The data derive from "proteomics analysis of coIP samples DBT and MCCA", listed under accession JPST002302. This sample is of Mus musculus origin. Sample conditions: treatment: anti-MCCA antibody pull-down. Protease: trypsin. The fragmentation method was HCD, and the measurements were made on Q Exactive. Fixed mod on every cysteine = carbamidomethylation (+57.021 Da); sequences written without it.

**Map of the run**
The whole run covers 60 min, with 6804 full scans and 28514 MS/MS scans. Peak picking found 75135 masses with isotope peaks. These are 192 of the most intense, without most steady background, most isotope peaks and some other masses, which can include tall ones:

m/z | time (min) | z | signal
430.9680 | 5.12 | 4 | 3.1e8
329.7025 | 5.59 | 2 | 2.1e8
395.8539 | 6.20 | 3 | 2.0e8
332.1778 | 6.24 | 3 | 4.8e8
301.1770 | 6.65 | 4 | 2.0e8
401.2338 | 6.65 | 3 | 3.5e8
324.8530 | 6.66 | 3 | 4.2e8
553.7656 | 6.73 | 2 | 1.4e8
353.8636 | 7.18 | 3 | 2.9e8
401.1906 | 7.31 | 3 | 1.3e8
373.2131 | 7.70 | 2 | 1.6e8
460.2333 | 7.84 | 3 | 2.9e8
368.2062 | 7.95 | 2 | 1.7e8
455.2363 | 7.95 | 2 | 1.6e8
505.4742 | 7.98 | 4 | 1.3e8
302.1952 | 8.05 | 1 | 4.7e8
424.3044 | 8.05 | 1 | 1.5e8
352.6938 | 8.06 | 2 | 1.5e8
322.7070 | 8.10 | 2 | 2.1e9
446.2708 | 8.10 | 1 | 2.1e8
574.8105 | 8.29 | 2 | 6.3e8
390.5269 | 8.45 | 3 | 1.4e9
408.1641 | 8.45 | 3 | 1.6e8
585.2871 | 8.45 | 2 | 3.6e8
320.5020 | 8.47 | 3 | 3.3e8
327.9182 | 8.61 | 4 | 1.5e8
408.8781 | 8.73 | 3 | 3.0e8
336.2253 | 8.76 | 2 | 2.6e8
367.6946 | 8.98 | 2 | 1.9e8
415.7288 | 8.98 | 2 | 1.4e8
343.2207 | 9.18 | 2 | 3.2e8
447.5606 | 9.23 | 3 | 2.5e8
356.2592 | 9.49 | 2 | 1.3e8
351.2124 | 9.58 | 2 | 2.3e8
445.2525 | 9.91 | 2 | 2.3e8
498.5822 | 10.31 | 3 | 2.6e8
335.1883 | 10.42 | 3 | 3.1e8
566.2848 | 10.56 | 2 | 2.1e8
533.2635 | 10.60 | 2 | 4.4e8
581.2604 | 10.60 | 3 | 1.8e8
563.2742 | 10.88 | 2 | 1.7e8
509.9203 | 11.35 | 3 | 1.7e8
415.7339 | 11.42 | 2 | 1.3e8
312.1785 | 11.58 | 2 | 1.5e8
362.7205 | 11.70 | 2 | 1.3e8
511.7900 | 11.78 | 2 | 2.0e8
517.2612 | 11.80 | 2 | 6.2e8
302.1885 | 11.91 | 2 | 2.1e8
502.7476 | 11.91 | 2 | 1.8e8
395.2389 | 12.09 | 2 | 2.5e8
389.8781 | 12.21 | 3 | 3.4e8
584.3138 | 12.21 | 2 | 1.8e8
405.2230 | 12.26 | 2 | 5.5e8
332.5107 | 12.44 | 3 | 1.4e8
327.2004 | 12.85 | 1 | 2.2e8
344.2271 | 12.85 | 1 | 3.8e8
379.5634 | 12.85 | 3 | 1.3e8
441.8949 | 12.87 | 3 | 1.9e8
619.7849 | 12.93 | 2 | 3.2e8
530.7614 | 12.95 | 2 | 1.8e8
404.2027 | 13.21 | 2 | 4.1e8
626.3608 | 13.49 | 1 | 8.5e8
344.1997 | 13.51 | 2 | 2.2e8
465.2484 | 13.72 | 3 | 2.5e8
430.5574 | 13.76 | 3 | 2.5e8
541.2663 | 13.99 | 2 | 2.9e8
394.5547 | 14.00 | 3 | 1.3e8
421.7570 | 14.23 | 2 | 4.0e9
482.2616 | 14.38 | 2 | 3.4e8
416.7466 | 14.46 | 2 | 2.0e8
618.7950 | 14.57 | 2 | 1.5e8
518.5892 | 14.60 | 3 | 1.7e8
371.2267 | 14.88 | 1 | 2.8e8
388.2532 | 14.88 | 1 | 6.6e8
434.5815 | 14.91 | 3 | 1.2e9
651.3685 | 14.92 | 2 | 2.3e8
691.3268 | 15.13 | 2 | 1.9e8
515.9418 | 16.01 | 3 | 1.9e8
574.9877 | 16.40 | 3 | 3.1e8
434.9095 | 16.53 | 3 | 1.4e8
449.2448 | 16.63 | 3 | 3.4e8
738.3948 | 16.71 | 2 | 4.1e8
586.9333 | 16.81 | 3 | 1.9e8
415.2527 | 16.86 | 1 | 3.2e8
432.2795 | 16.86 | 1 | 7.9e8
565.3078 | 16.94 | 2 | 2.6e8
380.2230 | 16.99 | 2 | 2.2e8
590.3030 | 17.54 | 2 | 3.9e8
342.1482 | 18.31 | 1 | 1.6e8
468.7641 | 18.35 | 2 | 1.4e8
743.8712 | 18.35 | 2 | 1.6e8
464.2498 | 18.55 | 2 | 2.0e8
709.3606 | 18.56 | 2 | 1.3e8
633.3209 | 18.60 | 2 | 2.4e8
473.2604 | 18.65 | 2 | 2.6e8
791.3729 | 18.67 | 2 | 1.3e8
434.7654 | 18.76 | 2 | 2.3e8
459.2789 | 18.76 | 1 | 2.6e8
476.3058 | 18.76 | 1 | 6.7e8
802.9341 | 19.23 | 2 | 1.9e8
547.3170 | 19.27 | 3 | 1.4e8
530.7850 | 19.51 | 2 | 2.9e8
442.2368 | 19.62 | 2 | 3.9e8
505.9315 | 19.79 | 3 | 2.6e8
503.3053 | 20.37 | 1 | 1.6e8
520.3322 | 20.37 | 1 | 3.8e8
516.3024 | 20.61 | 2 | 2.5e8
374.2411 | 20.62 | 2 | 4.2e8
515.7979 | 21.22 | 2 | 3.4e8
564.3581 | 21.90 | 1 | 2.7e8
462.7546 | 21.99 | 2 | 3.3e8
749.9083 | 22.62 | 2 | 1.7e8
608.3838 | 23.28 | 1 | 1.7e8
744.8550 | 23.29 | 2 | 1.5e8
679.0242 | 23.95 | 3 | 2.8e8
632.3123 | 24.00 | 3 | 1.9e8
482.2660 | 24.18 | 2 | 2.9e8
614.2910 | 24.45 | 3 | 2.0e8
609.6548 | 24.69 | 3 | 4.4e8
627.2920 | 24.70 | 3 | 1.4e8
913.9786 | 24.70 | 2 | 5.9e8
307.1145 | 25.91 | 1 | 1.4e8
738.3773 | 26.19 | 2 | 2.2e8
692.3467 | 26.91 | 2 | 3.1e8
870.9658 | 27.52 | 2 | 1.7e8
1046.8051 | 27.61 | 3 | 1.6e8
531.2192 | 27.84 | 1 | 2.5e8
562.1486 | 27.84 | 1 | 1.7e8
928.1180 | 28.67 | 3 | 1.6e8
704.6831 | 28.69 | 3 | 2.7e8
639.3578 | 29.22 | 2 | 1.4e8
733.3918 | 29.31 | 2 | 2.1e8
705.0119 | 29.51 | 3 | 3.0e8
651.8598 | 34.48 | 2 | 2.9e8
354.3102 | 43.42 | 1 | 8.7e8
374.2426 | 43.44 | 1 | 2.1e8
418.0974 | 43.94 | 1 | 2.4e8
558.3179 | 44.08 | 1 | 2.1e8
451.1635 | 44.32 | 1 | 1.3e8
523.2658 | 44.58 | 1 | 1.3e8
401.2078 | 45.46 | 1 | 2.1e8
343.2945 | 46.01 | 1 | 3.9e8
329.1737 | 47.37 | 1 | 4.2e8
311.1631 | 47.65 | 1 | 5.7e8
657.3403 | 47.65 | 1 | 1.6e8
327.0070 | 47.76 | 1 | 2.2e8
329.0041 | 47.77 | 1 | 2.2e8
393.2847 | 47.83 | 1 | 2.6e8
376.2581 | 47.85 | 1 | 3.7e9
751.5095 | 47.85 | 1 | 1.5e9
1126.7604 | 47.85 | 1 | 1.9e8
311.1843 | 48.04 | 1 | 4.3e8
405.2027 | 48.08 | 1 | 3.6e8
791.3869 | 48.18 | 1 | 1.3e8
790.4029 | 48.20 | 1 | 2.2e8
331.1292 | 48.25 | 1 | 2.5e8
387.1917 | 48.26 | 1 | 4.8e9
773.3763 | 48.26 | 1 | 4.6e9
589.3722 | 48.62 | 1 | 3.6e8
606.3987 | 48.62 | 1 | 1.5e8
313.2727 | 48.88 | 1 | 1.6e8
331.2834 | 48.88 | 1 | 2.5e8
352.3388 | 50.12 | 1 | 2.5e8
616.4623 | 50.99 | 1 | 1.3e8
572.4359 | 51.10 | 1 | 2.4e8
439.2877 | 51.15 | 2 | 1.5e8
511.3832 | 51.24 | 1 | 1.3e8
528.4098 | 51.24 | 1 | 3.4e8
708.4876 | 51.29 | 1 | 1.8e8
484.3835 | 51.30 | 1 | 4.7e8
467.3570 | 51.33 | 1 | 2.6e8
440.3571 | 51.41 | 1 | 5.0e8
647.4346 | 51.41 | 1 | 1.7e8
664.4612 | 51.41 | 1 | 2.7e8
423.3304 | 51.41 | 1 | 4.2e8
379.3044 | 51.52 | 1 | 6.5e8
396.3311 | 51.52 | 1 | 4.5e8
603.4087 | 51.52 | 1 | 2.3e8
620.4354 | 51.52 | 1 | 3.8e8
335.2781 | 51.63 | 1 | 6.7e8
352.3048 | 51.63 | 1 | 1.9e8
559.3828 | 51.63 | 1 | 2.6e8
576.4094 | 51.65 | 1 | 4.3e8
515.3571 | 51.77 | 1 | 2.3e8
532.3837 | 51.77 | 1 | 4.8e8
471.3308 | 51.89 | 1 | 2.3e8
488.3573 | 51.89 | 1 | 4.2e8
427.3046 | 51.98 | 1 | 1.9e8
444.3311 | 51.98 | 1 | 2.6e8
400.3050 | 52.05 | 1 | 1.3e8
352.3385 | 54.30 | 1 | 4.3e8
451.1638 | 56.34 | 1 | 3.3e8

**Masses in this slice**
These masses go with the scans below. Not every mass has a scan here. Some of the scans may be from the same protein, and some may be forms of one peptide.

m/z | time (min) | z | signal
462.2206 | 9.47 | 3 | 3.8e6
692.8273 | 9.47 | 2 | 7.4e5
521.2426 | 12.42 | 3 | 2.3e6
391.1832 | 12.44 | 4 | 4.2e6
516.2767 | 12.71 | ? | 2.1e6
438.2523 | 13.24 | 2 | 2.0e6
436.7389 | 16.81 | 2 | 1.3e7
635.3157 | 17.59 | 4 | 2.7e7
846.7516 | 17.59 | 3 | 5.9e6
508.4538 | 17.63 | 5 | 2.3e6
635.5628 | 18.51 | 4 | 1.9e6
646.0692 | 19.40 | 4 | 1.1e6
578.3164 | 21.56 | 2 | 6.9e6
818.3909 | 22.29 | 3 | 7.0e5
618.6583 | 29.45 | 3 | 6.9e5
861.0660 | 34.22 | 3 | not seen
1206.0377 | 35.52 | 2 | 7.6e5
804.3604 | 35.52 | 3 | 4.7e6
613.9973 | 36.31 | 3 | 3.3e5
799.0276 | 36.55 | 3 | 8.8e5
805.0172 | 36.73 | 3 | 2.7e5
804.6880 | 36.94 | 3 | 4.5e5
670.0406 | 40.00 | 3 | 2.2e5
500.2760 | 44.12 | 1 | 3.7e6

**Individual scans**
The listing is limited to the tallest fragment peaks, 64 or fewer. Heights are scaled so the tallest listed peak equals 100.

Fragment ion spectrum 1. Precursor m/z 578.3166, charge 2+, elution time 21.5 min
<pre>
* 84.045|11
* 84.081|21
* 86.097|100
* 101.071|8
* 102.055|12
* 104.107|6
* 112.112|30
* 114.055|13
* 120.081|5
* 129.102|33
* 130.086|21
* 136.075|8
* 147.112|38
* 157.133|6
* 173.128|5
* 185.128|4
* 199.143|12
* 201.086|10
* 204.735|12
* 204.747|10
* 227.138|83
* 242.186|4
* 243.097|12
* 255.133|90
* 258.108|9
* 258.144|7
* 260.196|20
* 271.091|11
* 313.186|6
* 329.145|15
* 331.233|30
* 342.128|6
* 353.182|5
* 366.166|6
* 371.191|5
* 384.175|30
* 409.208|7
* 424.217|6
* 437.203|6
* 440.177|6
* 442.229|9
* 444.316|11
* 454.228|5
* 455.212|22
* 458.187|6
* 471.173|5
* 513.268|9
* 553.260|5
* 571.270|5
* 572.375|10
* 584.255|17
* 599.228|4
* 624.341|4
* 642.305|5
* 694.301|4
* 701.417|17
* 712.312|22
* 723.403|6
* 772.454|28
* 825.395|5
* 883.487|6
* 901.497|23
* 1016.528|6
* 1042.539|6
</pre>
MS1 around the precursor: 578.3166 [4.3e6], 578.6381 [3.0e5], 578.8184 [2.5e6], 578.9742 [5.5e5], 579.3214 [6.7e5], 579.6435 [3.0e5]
Proposed sequence: [+26.0157]-LDEAEQLALK
Certainty: 45%
Runners-up: [+26.0157]-LDEAEQIALK (45%)
The I/L forms fit the peaks equally well.
From: Myosin-6 (Myh6, Q02566) (or a close relative)
Assignments (top candidate): E-H2O immonium 84.045, K-NH3 immonium 84.081, L/I immonium 86.097, Q immonium 101.071, E immonium 102.055, a1 112.112, y1-H2O 129.102, y1-NH3 130.086, y1 147.112, int. LA-CO 157.133, int. LA 185.128, int. EA 201.086, a2 227.138, y2-H2O 242.186, b2 255.133, int. EQ 258.108, y2 260.196, int. QLA 313.186, int. AEQ 329.145, y3 331.233, int. EQL-H2O 353.182, b3-H2O 366.166, int. EQL 371.191, b3 384.175, b4-H2O 437.203, int. AEQL 442.229, y4 444.316, b4 455.212, int. EAEQ 458.187, y5 572.375, b5 584.255, b6-H2O 694.301, y6 701.417, b6 712.312, y7 772.454, b7 825.395, y8-H2O 883.487, y8 901.497, y9 1016.528

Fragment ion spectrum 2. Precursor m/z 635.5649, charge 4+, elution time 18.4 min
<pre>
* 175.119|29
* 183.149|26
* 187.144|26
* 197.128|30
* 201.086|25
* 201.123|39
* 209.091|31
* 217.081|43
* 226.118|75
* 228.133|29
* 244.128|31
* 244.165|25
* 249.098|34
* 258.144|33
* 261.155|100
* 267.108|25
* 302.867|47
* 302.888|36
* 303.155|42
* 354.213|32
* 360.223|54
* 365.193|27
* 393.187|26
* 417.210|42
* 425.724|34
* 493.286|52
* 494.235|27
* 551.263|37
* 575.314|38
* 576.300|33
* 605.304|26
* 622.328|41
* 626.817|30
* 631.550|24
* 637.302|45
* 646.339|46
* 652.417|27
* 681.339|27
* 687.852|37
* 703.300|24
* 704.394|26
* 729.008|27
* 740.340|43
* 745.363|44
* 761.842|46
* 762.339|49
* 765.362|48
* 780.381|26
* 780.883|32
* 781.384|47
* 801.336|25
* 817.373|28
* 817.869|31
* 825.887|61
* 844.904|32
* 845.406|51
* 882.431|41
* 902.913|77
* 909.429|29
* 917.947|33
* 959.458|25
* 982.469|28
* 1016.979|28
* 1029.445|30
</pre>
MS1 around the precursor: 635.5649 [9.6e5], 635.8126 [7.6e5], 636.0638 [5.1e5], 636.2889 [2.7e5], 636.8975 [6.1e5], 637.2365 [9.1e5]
Proposed sequence: KVQHELDEAEERADIAESQVNK picked at isotope +1
Certainty: 75%
Runners-up: KVQHELDEAEERADIAESQ[+0.9840]VNK (15%)
Deamidation and a 13C precursor both add about 1 Da.
From: Myosin-6 (Myh6, Q02566) (or a close relative)
Assignments (top candidate): y2-NH3 244.128, y2 261.155, b5-NH3++ 303.155, y3 360.223, int. VQH 365.193, b7-NH3++ 417.210, b7++ 425.724, b4 493.286, int. VQHE 494.235, y5 575.314, b5-NH3 605.304, b5 622.328, y14++ 780.381, y14++ isotope 780.883, y14++ 2nd isotope 781.384, b14-NH3++ 817.373, b14-NH3++ isotope 817.869, b14++ 825.887, y15++ 844.904, y15++ isotope 845.406, b15++ 882.431, b16-NH3++ 909.429, b16++ 917.947, b17++ 982.469, b18-H2O++ 1016.979

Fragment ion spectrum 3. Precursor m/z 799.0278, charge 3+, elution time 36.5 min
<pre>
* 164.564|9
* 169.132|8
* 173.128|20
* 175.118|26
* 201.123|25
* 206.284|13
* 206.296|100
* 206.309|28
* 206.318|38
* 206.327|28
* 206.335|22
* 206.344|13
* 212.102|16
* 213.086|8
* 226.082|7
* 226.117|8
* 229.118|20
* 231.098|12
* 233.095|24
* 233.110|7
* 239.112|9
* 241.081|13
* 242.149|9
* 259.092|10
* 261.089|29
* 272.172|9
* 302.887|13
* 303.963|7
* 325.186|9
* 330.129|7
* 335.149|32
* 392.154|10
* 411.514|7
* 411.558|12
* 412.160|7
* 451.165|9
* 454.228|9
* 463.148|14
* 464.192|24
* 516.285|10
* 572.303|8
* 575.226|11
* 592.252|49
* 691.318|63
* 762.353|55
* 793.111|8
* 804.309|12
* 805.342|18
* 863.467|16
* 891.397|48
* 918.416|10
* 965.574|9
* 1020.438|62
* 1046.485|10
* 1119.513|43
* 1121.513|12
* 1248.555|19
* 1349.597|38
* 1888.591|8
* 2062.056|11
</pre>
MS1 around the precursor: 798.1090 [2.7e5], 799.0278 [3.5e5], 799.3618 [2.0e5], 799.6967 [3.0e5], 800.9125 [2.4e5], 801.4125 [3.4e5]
Proposed sequence: MESDLTQLQTEVEEAVQECR
Certainty: 99%
From: Myosin-6 (Myh6, Q02566)
Assignments: y1 175.118, int. DL-CO 201.123, int. TE-H2O 213.086, int. DL 229.118, int. TE 231.098, a2 233.095, int. EE-H2O 241.081, int. QL 242.149, int. EE 259.092, b2 261.089, int. EEA 330.129, y2 335.149, b4 463.148, y3 464.192, y4-NH3 575.226, y4 592.252, y5 691.318, y6 762.353, b7 805.342, y7 891.397, b8 918.416, y8 1020.438, b9 1046.485, y9 1119.513, y10 1248.555, y11 1349.597

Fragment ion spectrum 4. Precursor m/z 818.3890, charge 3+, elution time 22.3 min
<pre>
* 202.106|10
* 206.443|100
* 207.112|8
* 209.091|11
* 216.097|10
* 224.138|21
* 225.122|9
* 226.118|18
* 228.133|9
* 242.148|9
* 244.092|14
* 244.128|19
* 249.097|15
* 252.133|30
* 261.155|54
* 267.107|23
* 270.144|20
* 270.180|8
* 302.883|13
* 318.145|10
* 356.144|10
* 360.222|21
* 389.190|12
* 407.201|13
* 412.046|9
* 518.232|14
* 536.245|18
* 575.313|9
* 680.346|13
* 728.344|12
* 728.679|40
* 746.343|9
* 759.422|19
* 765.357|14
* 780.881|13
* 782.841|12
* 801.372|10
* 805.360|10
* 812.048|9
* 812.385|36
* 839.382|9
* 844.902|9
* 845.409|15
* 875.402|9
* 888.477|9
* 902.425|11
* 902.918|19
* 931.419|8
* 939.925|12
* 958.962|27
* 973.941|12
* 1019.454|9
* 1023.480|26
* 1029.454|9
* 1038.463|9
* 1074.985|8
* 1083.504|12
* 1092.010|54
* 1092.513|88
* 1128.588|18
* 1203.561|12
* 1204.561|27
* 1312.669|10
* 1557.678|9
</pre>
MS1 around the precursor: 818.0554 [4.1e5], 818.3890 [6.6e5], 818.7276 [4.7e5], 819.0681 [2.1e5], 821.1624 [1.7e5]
Proposed sequence: [+43.0058]-VQHELDEAEERADIAESQVNK
Certainty: 60%
From: Myosin-6 (Myh6, Q02566) (or a close relative), if the peptide is right
Assignments: y2-NH3 244.128, y2 261.155, y3 360.222, y5 575.313, y12++ 680.346, y19+++ 728.344, b6 765.357, p-H2O+++ 812.385, y15++ 844.902, y15++ isotope 845.409, b15++ 875.402, y8 888.477, y16++ 902.425, b16-NH3++ 931.419, b16++ 939.925, y17++ 958.962, y18++ 1023.480, b18-H2O++ 1038.463, y19-NH3++ 1083.504, y19++ 1092.010, y19++ isotope 1092.513

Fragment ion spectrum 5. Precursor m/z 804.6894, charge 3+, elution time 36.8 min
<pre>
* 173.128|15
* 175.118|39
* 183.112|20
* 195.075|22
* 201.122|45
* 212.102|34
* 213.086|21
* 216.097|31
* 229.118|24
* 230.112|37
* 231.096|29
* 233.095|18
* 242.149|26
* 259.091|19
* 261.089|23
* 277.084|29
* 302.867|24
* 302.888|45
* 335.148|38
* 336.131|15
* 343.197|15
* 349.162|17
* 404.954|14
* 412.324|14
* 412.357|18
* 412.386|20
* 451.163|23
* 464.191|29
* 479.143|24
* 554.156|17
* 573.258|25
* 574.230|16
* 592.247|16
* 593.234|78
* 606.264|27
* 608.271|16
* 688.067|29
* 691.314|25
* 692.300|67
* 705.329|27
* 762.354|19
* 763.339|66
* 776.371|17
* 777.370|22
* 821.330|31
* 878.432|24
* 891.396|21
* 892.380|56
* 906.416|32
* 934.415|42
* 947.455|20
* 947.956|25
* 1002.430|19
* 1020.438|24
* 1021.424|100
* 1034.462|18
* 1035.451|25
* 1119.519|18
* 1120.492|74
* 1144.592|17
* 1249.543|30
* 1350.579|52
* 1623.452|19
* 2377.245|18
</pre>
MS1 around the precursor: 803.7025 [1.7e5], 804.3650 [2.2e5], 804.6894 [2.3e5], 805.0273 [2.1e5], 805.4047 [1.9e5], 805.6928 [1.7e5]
Compared with scan 3, the neutral mass is about 16.98 Da heavier. Shared peaks include scan 3's y1, y2 and y3.
Proposed sequence: M[+15.9949]ESDLTQLQTEVEEAVQ[+0.9840]ECR
Certainty: 98%
From: Myosin-6 (Myh6, Q02566)
Assignments: y1 175.118, int. DL-CO 201.122, int. TQ-H2O 212.102, b2-CH4SO 213.086, int. DL 229.118, int. TQ 230.112, int. TE 231.096, int. QL 242.149, int. EE 259.091, b2 277.084, y2 335.148, int. LTQ 343.197, y3 464.191, b4 479.143, y4 593.234, y5 692.300, y6 763.339, b7 821.330, y7 892.380, a8 906.416, b8 934.415, y8 1021.424, y9 1120.492, y10 1249.543, y11 1350.579

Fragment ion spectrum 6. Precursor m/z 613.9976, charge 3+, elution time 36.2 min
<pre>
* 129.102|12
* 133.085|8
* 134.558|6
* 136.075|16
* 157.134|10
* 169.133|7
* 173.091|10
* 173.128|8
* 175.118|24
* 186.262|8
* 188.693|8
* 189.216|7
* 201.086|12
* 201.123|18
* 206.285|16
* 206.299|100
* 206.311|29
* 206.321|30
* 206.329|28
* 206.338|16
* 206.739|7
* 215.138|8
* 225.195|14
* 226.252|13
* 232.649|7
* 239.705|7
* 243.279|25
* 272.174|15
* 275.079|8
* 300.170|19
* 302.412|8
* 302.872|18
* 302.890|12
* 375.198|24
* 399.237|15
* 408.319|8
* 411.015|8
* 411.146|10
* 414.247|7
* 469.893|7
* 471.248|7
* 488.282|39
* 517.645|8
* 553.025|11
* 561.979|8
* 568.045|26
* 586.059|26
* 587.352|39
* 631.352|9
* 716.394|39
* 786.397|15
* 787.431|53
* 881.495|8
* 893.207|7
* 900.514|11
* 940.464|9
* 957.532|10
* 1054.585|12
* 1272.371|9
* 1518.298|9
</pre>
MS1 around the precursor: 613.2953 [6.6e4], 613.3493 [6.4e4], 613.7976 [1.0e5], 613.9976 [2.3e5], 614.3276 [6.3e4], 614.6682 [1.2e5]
Proposed sequence: WLVLCNPGLAEVIAER
Certainty: 99%
From: Glycogen phosphorylase, muscle form (Pygm, Q9WUB3)
Assignments: y1 175.118, a2 272.174, b2 300.170, y3 375.198, b3 399.237, y4-NH3 471.248, y4 488.282, y5 587.352, y6 716.394, b6 786.397, y7 787.431, y8 900.514, b8 940.464, y9 957.532, y10 1054.585

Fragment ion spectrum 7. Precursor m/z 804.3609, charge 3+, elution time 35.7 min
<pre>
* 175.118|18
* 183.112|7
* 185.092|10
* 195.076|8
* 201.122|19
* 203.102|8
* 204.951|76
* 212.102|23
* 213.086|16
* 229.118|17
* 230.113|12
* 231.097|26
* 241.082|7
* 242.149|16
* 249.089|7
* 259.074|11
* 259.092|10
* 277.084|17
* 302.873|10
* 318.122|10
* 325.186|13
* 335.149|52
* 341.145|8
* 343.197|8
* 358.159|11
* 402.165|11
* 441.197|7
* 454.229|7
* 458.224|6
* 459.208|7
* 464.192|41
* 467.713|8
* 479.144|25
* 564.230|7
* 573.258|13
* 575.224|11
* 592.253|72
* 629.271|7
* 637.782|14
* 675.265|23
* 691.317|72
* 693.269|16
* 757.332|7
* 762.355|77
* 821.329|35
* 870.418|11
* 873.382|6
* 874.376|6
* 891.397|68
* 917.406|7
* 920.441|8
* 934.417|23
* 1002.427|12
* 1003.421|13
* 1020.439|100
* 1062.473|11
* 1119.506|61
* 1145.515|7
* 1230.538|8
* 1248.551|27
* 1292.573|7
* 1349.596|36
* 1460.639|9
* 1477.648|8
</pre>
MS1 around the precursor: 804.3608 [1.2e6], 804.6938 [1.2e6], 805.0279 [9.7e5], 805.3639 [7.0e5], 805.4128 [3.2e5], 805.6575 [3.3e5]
Relative to scan 5, this peptide measures about 0.99 Da lighter. The peaks in common include scan 5's b2, b4, b7, b8, y1, y2 and y3. Moved by the same mass: scan 5's y4 to 592.253, y5 to 691.317, y6 to 762.355, y7 to 891.397, y8 to 1020.439.
Proposed sequence: M[+15.9949]ESDLTQLQTEVEEAVQECR
Certainty: 99%
From: Myosin-6 (Myh6, Q02566)
Assignments: y1 175.118, int. DL-CO 201.122, int. TE-CO 203.102, int. TQ-H2O 212.102, b2-CH4SO 213.086, int. DL 229.118, int. TQ 230.113, int. TE 231.097, int. EE-H2O 241.082, int. QL 242.149, a2 249.089, b2-H2O 259.074, int. EE 259.092, b2 277.084, y2-NH3 318.122, int. LTQ-H2O 325.186, y2 335.149, int. LTQ 343.197, int. EVE 358.159, int. DLTQ 458.224, int. TEVE 459.208, y3 464.192, b4 479.144, y4-NH3 575.224, y4 592.253, b6-H2O 675.265, y5 691.317, b6 693.269, b7-CH4SO 757.332, y6 762.355, b7 821.329, b8-CH4SO 870.418, y7-H2O 873.382, y7-NH3 874.376, y7 891.397, b8 934.417, y8-H2O 1002.427, y8-NH3 1003.421, y8 1020.439, b9 1062.473, y9 1119.506, b10-H2O 1145.515, y10-H2O 1230.538, y10 1248.551, b11 1292.573, y11 1349.596, y12-NH3 1460.639, y12 1477.648

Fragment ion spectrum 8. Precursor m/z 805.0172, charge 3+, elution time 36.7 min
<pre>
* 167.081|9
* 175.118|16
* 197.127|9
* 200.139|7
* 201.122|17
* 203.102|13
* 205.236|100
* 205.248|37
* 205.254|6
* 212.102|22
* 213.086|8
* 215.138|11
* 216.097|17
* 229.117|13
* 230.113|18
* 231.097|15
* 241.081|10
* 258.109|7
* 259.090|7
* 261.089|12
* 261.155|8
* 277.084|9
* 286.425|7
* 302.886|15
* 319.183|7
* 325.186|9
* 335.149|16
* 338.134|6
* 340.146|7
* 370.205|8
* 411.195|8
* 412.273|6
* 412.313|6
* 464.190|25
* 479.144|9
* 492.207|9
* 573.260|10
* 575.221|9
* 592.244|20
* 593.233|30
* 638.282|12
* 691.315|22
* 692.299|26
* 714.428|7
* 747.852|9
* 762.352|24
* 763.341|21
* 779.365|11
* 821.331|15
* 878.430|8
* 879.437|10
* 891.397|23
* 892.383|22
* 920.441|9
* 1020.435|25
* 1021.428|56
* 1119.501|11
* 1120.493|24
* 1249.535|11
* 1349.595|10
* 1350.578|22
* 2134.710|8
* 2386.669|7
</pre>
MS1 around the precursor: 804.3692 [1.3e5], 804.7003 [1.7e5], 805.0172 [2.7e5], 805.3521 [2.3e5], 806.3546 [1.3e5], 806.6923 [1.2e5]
Compared with scan 5, the neutral mass is about 0.98 Da heavier. The peaks in common include scan 5's y4, y5, y6, y7, y8, y9, y10 and y11.
Proposed sequence: M[+15.9949]ESDLTQLQ[+0.9840]TEVEEAVQ[+0.9840]ECR
Certainty: 65%
Runners-up: M[+15.9949]ESDLTQLQTEVEEAVQ[+0.9840]ECR picked at isotope +1 (30%)
Deamidation and a 13C precursor both add about 1 Da.
From: Myosin-6 (Myh6, Q02566)
Assignments (top candidate): y1 175.118, b2-CH4SO 213.086, b2 277.084, y2 335.149, y3 464.190, b4 479.144, y4-H2O 575.221, y4 593.233, y5 692.299, y6 763.341, b7 821.331, y7 892.383, y8 1021.428, y9 1120.493, y10 1249.535, y11 1350.578

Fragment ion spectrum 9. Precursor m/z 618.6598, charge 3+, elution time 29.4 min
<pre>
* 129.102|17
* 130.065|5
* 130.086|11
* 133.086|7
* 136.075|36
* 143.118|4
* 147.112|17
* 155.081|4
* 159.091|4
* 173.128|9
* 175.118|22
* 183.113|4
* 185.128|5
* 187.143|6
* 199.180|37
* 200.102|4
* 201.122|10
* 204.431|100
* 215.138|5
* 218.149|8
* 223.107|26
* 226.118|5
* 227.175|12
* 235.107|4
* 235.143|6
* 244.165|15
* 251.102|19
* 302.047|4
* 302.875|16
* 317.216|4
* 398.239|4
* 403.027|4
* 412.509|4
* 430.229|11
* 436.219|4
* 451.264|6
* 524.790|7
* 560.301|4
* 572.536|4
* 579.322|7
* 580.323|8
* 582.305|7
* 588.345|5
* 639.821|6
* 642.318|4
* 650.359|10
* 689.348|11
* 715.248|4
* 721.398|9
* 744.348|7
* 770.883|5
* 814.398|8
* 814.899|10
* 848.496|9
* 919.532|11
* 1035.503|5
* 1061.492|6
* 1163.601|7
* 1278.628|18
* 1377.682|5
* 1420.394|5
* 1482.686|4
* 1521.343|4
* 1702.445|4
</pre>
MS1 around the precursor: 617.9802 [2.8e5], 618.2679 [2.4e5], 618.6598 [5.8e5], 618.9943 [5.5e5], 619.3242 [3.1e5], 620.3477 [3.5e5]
Proposed sequence: LLSYVDDEAFIRDVAK
Certainty: 99%
From: Glycogen phosphorylase, muscle form (Pygm, Q9WUB3)
Assignments: y1-H2O 129.102, y1-NH3 130.086, Y immonium 136.075, y1 147.112, a2 199.180, y2-NH3 201.122, y2 218.149, b2 227.175, y3 317.216, y8-H2O++ 451.264, y9++ 524.790, y10++ 582.305, y5 588.345, y11++ 639.821, y12++ 689.348, y13++ 770.883, y14++ 814.398, y14++ isotope 814.899, y7 848.496, y8 919.532, y10 1163.601, y11 1278.628

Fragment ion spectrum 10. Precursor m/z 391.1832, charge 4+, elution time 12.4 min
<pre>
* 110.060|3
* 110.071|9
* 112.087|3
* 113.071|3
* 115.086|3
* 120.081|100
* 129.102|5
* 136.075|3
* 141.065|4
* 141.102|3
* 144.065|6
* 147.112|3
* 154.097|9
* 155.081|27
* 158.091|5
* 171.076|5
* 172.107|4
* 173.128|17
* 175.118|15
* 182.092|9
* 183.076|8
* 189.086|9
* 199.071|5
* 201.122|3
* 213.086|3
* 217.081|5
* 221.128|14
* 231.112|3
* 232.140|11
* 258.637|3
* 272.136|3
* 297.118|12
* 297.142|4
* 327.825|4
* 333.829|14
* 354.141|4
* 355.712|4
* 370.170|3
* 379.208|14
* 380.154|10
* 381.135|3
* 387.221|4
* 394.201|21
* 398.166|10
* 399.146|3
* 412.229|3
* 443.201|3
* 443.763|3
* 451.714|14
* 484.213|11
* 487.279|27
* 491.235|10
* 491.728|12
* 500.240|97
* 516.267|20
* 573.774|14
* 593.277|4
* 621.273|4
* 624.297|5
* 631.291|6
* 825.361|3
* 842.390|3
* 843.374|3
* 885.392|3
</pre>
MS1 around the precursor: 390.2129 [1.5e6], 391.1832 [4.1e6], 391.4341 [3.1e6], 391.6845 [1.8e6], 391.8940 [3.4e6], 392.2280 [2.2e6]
Proposed sequence: QADTFPDRDHFGR
Certainty: 99%
From: Methylcrotonoyl-CoA carboxylase beta chain, mitochondrial (Mccc2, Q3ULD5)
Assignments: H immonium 110.071, R-NH3 immonium 112.087, F immonium 120.081, y1-NH3 158.091, a2 172.107, y1 175.118, b2-H2O 182.092, b2-NH3 183.076, int. DT-CO 189.086, int. DT-H2O 199.071, int. PD 213.086, int. DT 217.081, y2 232.140, y4++ 258.637, int. DR 272.136, b3-H2O 297.118, y8+++ 333.829, y3 379.208, y6++ 394.201, b4-H2O 398.166, b4-NH3 399.146, y7-NH3++ 443.201, y7++ 451.714, int. PDRD 484.213, y8-H2O++ 491.235, y8-NH3++ 491.728, y8++ 500.240, y4 516.267, y9++ 573.774, int. PDRDH 621.273, y10++ 624.297, y5 631.291, y7-NH3 885.392

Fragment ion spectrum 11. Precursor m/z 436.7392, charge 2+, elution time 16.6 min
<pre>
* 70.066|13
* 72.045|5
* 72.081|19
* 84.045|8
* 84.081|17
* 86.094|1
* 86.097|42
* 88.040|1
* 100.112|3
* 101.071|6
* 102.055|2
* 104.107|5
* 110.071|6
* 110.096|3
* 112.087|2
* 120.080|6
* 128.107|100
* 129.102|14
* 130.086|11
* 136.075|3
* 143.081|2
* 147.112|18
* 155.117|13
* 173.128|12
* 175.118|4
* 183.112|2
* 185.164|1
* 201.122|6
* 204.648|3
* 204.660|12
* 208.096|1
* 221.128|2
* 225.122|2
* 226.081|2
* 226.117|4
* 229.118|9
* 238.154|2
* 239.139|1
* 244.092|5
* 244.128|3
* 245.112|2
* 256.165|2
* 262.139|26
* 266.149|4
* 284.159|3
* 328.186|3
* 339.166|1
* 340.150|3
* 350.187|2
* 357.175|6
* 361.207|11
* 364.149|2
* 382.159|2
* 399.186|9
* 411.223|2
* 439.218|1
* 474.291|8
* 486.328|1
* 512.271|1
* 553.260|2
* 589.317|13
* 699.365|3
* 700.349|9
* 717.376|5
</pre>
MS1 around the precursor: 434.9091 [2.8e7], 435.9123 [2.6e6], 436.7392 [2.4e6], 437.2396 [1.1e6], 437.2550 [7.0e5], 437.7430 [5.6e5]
Proposed sequence: [+42.0106]-LQDLVDK
Certainty: 90%
From: Myosin-6 (Myh6, Q02566) (or a close relative)
Assignments: V immonium 72.081, Q-NH3 immonium 84.045, K-NH3 immonium 84.081, L/I immonium 86.097, D immonium 88.040, Q immonium 101.071, a1 128.107, y1-H2O 129.102, y1-NH3 130.086, y1 147.112, int. DL-CO 201.122, int. DL 229.118, int. QD 244.092, y2-H2O 244.128, y2-NH3 245.112, a2 256.165, y2 262.139, b2-H2O 266.149, b2 284.159, int. DLV 328.186, y6-H2O++ 350.187, int. QDL 357.175, y3 361.207, b3-NH3 382.159, b3 399.186, y4 474.291, b4 512.271, y5 589.317, y6-H2O 699.365, y6-NH3 700.349, y6 717.376

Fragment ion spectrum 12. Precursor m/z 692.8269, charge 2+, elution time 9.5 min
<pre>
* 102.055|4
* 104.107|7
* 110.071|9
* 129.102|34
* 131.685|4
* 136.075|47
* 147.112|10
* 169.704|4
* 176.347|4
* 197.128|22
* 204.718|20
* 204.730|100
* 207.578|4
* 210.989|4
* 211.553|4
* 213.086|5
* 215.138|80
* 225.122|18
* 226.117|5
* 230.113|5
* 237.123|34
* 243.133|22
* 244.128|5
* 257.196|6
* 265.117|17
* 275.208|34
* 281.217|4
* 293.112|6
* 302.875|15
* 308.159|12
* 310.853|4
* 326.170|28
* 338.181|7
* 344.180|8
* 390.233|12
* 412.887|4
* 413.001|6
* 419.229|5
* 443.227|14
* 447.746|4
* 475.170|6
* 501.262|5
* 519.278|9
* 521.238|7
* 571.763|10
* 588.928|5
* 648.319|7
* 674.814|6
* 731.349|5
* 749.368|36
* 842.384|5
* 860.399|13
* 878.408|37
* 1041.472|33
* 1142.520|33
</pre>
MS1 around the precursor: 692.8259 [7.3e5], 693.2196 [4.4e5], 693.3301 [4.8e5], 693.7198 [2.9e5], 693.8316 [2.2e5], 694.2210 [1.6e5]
Proposed sequence: ELTYQ[+0.9840]TEEDKK
Certainty: 99%
From: Myosin-6 (Myh6, Q02566)
Assignments: a1 102.055, y1-H2O 129.102, Y immonium 136.075, y1 147.112, a2 215.138, b2-H2O 225.122, int. TY-CO 237.123, b2 243.133, int. DK 244.128, y2-H2O 257.196, int. TY 265.117, y2 275.208, int. YQ[+0.9840] 293.112, b3-H2O 326.170, b3 344.180, y3 390.233, int. TEED 475.170, y4-H2O 501.262, y4 519.278, y8++ 521.238, y9++ 571.763, y5 648.319, y6-H2O 731.349, y6 749.368, y7-H2O 860.399, y7 878.408, y8 1041.472, y9 1142.520

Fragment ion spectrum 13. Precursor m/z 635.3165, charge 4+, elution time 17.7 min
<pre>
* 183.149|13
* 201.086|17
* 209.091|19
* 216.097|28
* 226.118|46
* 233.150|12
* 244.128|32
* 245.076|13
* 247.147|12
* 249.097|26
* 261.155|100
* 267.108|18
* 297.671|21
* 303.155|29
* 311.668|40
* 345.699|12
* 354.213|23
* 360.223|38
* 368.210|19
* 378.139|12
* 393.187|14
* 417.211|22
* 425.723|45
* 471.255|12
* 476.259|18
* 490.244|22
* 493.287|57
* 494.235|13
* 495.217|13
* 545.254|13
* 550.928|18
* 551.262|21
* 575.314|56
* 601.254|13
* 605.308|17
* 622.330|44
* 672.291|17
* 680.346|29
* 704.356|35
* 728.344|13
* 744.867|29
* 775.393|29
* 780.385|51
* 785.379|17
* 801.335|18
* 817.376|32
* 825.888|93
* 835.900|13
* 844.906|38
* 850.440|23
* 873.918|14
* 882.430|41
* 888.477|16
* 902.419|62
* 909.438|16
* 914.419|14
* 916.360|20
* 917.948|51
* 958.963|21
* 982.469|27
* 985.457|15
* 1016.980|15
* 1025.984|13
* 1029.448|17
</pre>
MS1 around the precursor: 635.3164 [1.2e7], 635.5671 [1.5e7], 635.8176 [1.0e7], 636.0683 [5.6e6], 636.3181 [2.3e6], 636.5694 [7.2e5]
Proposed sequence: KVQHELDEAEERADIAESQVNK
Certainty: 99%
From: Myosin-6 (Myh6, Q02566) (or a close relative)
Assignments: int. EA 201.086, int. SQ 216.097, y2-NH3 244.128, int. DE 245.076, b4++ 247.147, int. HE-H2O 249.097, y2 261.155, int. HE 267.108, b5-NH3++ 303.155, b5++ 311.668, y3 360.223, b6++ 368.210, b7-NH3++ 417.211, b7++ 425.723, y4-NH3 471.255, b4-NH3 476.259, b8++ 490.244, b4 493.287, int. VQHE 494.235, int. HELD 495.217, b14+++ 550.928, b14+++ isotope 551.262, y5 575.314, b5-NH3 605.308, b5 622.330, y12++ 680.346, y6 704.356, y19+++ 728.344, y13++ 744.867, y7 775.393, y14++ 780.385, b14-NH3++ 817.376, b14++ 825.888, y15-H2O++ 835.900, y15++ 844.906, b7 850.440, b15-NH3++ 873.918, b15++ 882.430, y8 888.477, y16++ 902.419, b16-NH3++ 909.438, b16++ 917.948, y17++ 958.963, b17++ 982.469, b18-H2O++ 1016.980, b18++ 1025.984

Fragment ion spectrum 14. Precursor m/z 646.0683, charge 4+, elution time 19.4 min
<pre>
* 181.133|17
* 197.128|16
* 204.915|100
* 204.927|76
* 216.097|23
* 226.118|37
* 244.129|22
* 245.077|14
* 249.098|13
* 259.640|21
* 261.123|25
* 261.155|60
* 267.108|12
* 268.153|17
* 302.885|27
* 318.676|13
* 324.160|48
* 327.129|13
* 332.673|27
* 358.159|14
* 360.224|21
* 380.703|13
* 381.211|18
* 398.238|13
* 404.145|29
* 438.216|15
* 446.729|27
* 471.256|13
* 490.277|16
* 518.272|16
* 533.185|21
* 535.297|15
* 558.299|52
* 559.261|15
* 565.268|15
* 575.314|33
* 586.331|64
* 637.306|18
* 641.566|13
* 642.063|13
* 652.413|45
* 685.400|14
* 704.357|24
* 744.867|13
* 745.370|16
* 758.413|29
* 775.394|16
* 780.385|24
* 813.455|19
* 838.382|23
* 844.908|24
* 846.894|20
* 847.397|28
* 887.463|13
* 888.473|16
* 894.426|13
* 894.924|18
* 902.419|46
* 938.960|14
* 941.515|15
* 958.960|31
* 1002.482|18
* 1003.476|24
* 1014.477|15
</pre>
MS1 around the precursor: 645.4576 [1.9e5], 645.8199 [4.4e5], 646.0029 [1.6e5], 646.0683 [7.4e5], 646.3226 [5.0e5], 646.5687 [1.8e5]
Relative to scan 13, this peptide measures about 43.01 Da heavier. The peaks in common include scan 13's y6, y7, y8, y13++, y14++, y15++, y16++ and y17++. Shifted by that mass, divided by the ion's charge: that scan's b14++ to 847.397, b14+++ to 565.268.
Proposed sequence: [+43.0058]-KVQHELDEAEERADIAESQVNK
Certainty: 60%
From: Myosin-6 (Myh6, Q02566) (or a close relative), if the peptide is right
Assignments: y2-NH3 244.129, y2 261.155, int. ELD 358.159, y3 360.224, y4-NH3 471.256, b14+++ 565.268, y5 575.314, p-H2O++++ 641.566, y6 704.357, y13++ 744.867, y13++ isotope 745.370, y7 775.394, y14++ 780.385, b14-H2O++ 838.382, y15++ 844.908, b14++ 847.397, y8 888.473, b15-H2O++ 894.924, y16++ 902.419, y17++ 958.960, y18-H2O++ 1014.477

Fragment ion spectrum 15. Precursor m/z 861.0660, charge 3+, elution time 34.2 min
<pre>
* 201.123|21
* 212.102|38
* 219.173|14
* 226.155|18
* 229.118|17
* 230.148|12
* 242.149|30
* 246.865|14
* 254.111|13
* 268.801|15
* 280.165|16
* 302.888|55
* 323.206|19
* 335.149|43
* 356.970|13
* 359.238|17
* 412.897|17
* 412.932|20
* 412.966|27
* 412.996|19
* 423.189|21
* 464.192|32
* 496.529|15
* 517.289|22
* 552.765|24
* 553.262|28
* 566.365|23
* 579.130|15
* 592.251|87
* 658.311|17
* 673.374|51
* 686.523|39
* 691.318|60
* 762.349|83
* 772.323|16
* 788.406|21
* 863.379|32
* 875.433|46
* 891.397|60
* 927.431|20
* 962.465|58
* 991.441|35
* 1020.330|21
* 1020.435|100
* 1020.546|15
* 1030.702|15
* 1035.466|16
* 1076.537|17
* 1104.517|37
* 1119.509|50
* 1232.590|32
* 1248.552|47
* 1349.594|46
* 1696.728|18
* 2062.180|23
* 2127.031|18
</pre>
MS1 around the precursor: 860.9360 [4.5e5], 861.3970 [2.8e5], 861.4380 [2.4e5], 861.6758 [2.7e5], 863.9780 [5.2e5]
Relative to scan 7, this peptide measures about 170.12 Da heavier. Recurring here: scan 7's y3, y4, y5, y7, y8, y9, y10 and y11. Moved by the same mass: scan 7's b6 to 863.379 (b7 here), b7 to 991.441 (b8 here), b8 to 1104.517 (b9 here), b9 to 1232.590 (b10 here).
Proposed sequence: [+42.0106]-KM[+15.9949]ESDLTQLQTEVEEAVQECR
Certainty: 60%
From: Myosin-6 (Myh6, Q02566), if the peptide is right
Assignments: int. DL-CO 201.123, int. DL 229.118, int. QL 242.149, y2 335.149, b7-H2O++ 423.189, y3 464.192, b9++ 552.765, b9++ isotope 553.262, y4 592.251, b11-H2O++ 658.311, y5 691.318, b7 863.379, y7 891.397, b8 991.441, y8 1020.435, b9 1104.517, y9 1119.509, b10 1232.590, y10 1248.552, y11 1349.594

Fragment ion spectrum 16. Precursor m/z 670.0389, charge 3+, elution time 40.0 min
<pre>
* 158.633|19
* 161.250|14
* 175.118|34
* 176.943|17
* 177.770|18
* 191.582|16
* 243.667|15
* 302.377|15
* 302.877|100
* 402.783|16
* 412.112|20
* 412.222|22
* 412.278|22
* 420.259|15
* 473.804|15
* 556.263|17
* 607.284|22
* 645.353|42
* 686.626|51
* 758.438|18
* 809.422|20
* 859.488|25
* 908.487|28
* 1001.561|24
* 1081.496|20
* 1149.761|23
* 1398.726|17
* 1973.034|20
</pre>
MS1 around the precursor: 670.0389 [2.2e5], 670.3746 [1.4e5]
Proposed sequence: LKQEYFVVAATLQ[+0.9840]DIIR
Certainty: 85%
From: Glycogen phosphorylase, muscle form (Pygm, Q9WUB3) (or a close relative)
Assignments: y1 175.118, y5 645.353, y6 758.438, b6 809.422, y7 859.488, b7 908.487, y9 1001.561

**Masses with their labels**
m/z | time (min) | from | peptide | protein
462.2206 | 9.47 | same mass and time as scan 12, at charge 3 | ELTYQ[+0.9840]TEEDKK | Myh6
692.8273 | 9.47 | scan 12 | ELTYQ[+0.9840]TEEDKK | Myh6
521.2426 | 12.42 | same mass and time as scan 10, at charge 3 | QADTFPDRDHFGR | Mccc2
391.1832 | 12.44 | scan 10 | QADTFPDRDHFGR | Mccc2
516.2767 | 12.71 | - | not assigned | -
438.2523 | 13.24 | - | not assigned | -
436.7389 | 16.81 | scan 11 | [+42.0106]-LQDLVDK | Myh6 (or a close relative)
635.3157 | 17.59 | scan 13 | KVQHELDEAEERADIAESQVNK | Myh6 (or a close relative)
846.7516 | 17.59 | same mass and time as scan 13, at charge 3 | KVQHELDEAEERADIAESQVNK | Myh6 (or a close relative)
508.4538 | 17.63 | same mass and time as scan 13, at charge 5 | KVQHELDEAEERADIAESQVNK | Myh6 (or a close relative)
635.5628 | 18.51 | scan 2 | KVQHELDEAEERADIAESQVNK picked at isotope +1 (uncertain) | Myh6 (or a close relative)
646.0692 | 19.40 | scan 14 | [+43.0058]-KVQHELDEAEERADIAESQVNK (uncertain) | Myh6 (or a close relative), if the peptide is right
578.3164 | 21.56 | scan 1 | [+26.0157]-LDEAEQLALK (I or L uncertain) | Myh6 (or a close relative)
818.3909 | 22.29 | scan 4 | [+43.0058]-VQHELDEAEERADIAESQVNK (uncertain) | Myh6 (or a close relative), if the peptide is right
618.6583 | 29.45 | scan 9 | LLSYVDDEAFIRDVAK | Pygm
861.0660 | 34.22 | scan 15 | [+42.0106]-KM[+15.9949]ESDLTQLQTEVEEAVQECR (uncertain) | Myh6, if the peptide is right
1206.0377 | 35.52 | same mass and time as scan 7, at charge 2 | M[+15.9949]ESDLTQLQTEVEEAVQECR | Myh6
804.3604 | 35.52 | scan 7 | M[+15.9949]ESDLTQLQTEVEEAVQECR | Myh6
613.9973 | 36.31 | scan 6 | WLVLCNPGLAEVIAER | Pygm
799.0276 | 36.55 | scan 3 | MESDLTQLQTEVEEAVQECR | Myh6
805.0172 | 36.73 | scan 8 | M[+15.9949]ESDLTQLQ[+0.9840]TEVEEAVQ[+0.9840]ECR (uncertain) | Myh6
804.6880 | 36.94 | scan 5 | M[+15.9949]ESDLTQLQTEVEEAVQ[+0.9840]ECR | Myh6
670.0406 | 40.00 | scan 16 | LKQEYFVVAATLQ[+0.9840]DIIR | Pygm (or a close relative)
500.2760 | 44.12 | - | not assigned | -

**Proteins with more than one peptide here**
- Scans 1, 2, 3, 5, 7, 8, 11, 12 and 13: 5 peptides of Myosin-6 (Myh6, Q02566). These scans cover residues 1732-1751, 1799-1808, 1851-1861, 1866-1872 and 1900-1921 of its 1938 residues. 3 of the peptides could also come from a close relative. Scans 4, 14 and 15 may belong here too.
- Scans 6, 9 and 16: 3 peptides of Glycogen phosphorylase, muscle form (Pygm, Q9WUB3). These scans cover residues 294-310, 492-507 and 522-537 of its 842 residues. 1 of the peptides could also come from a close relative.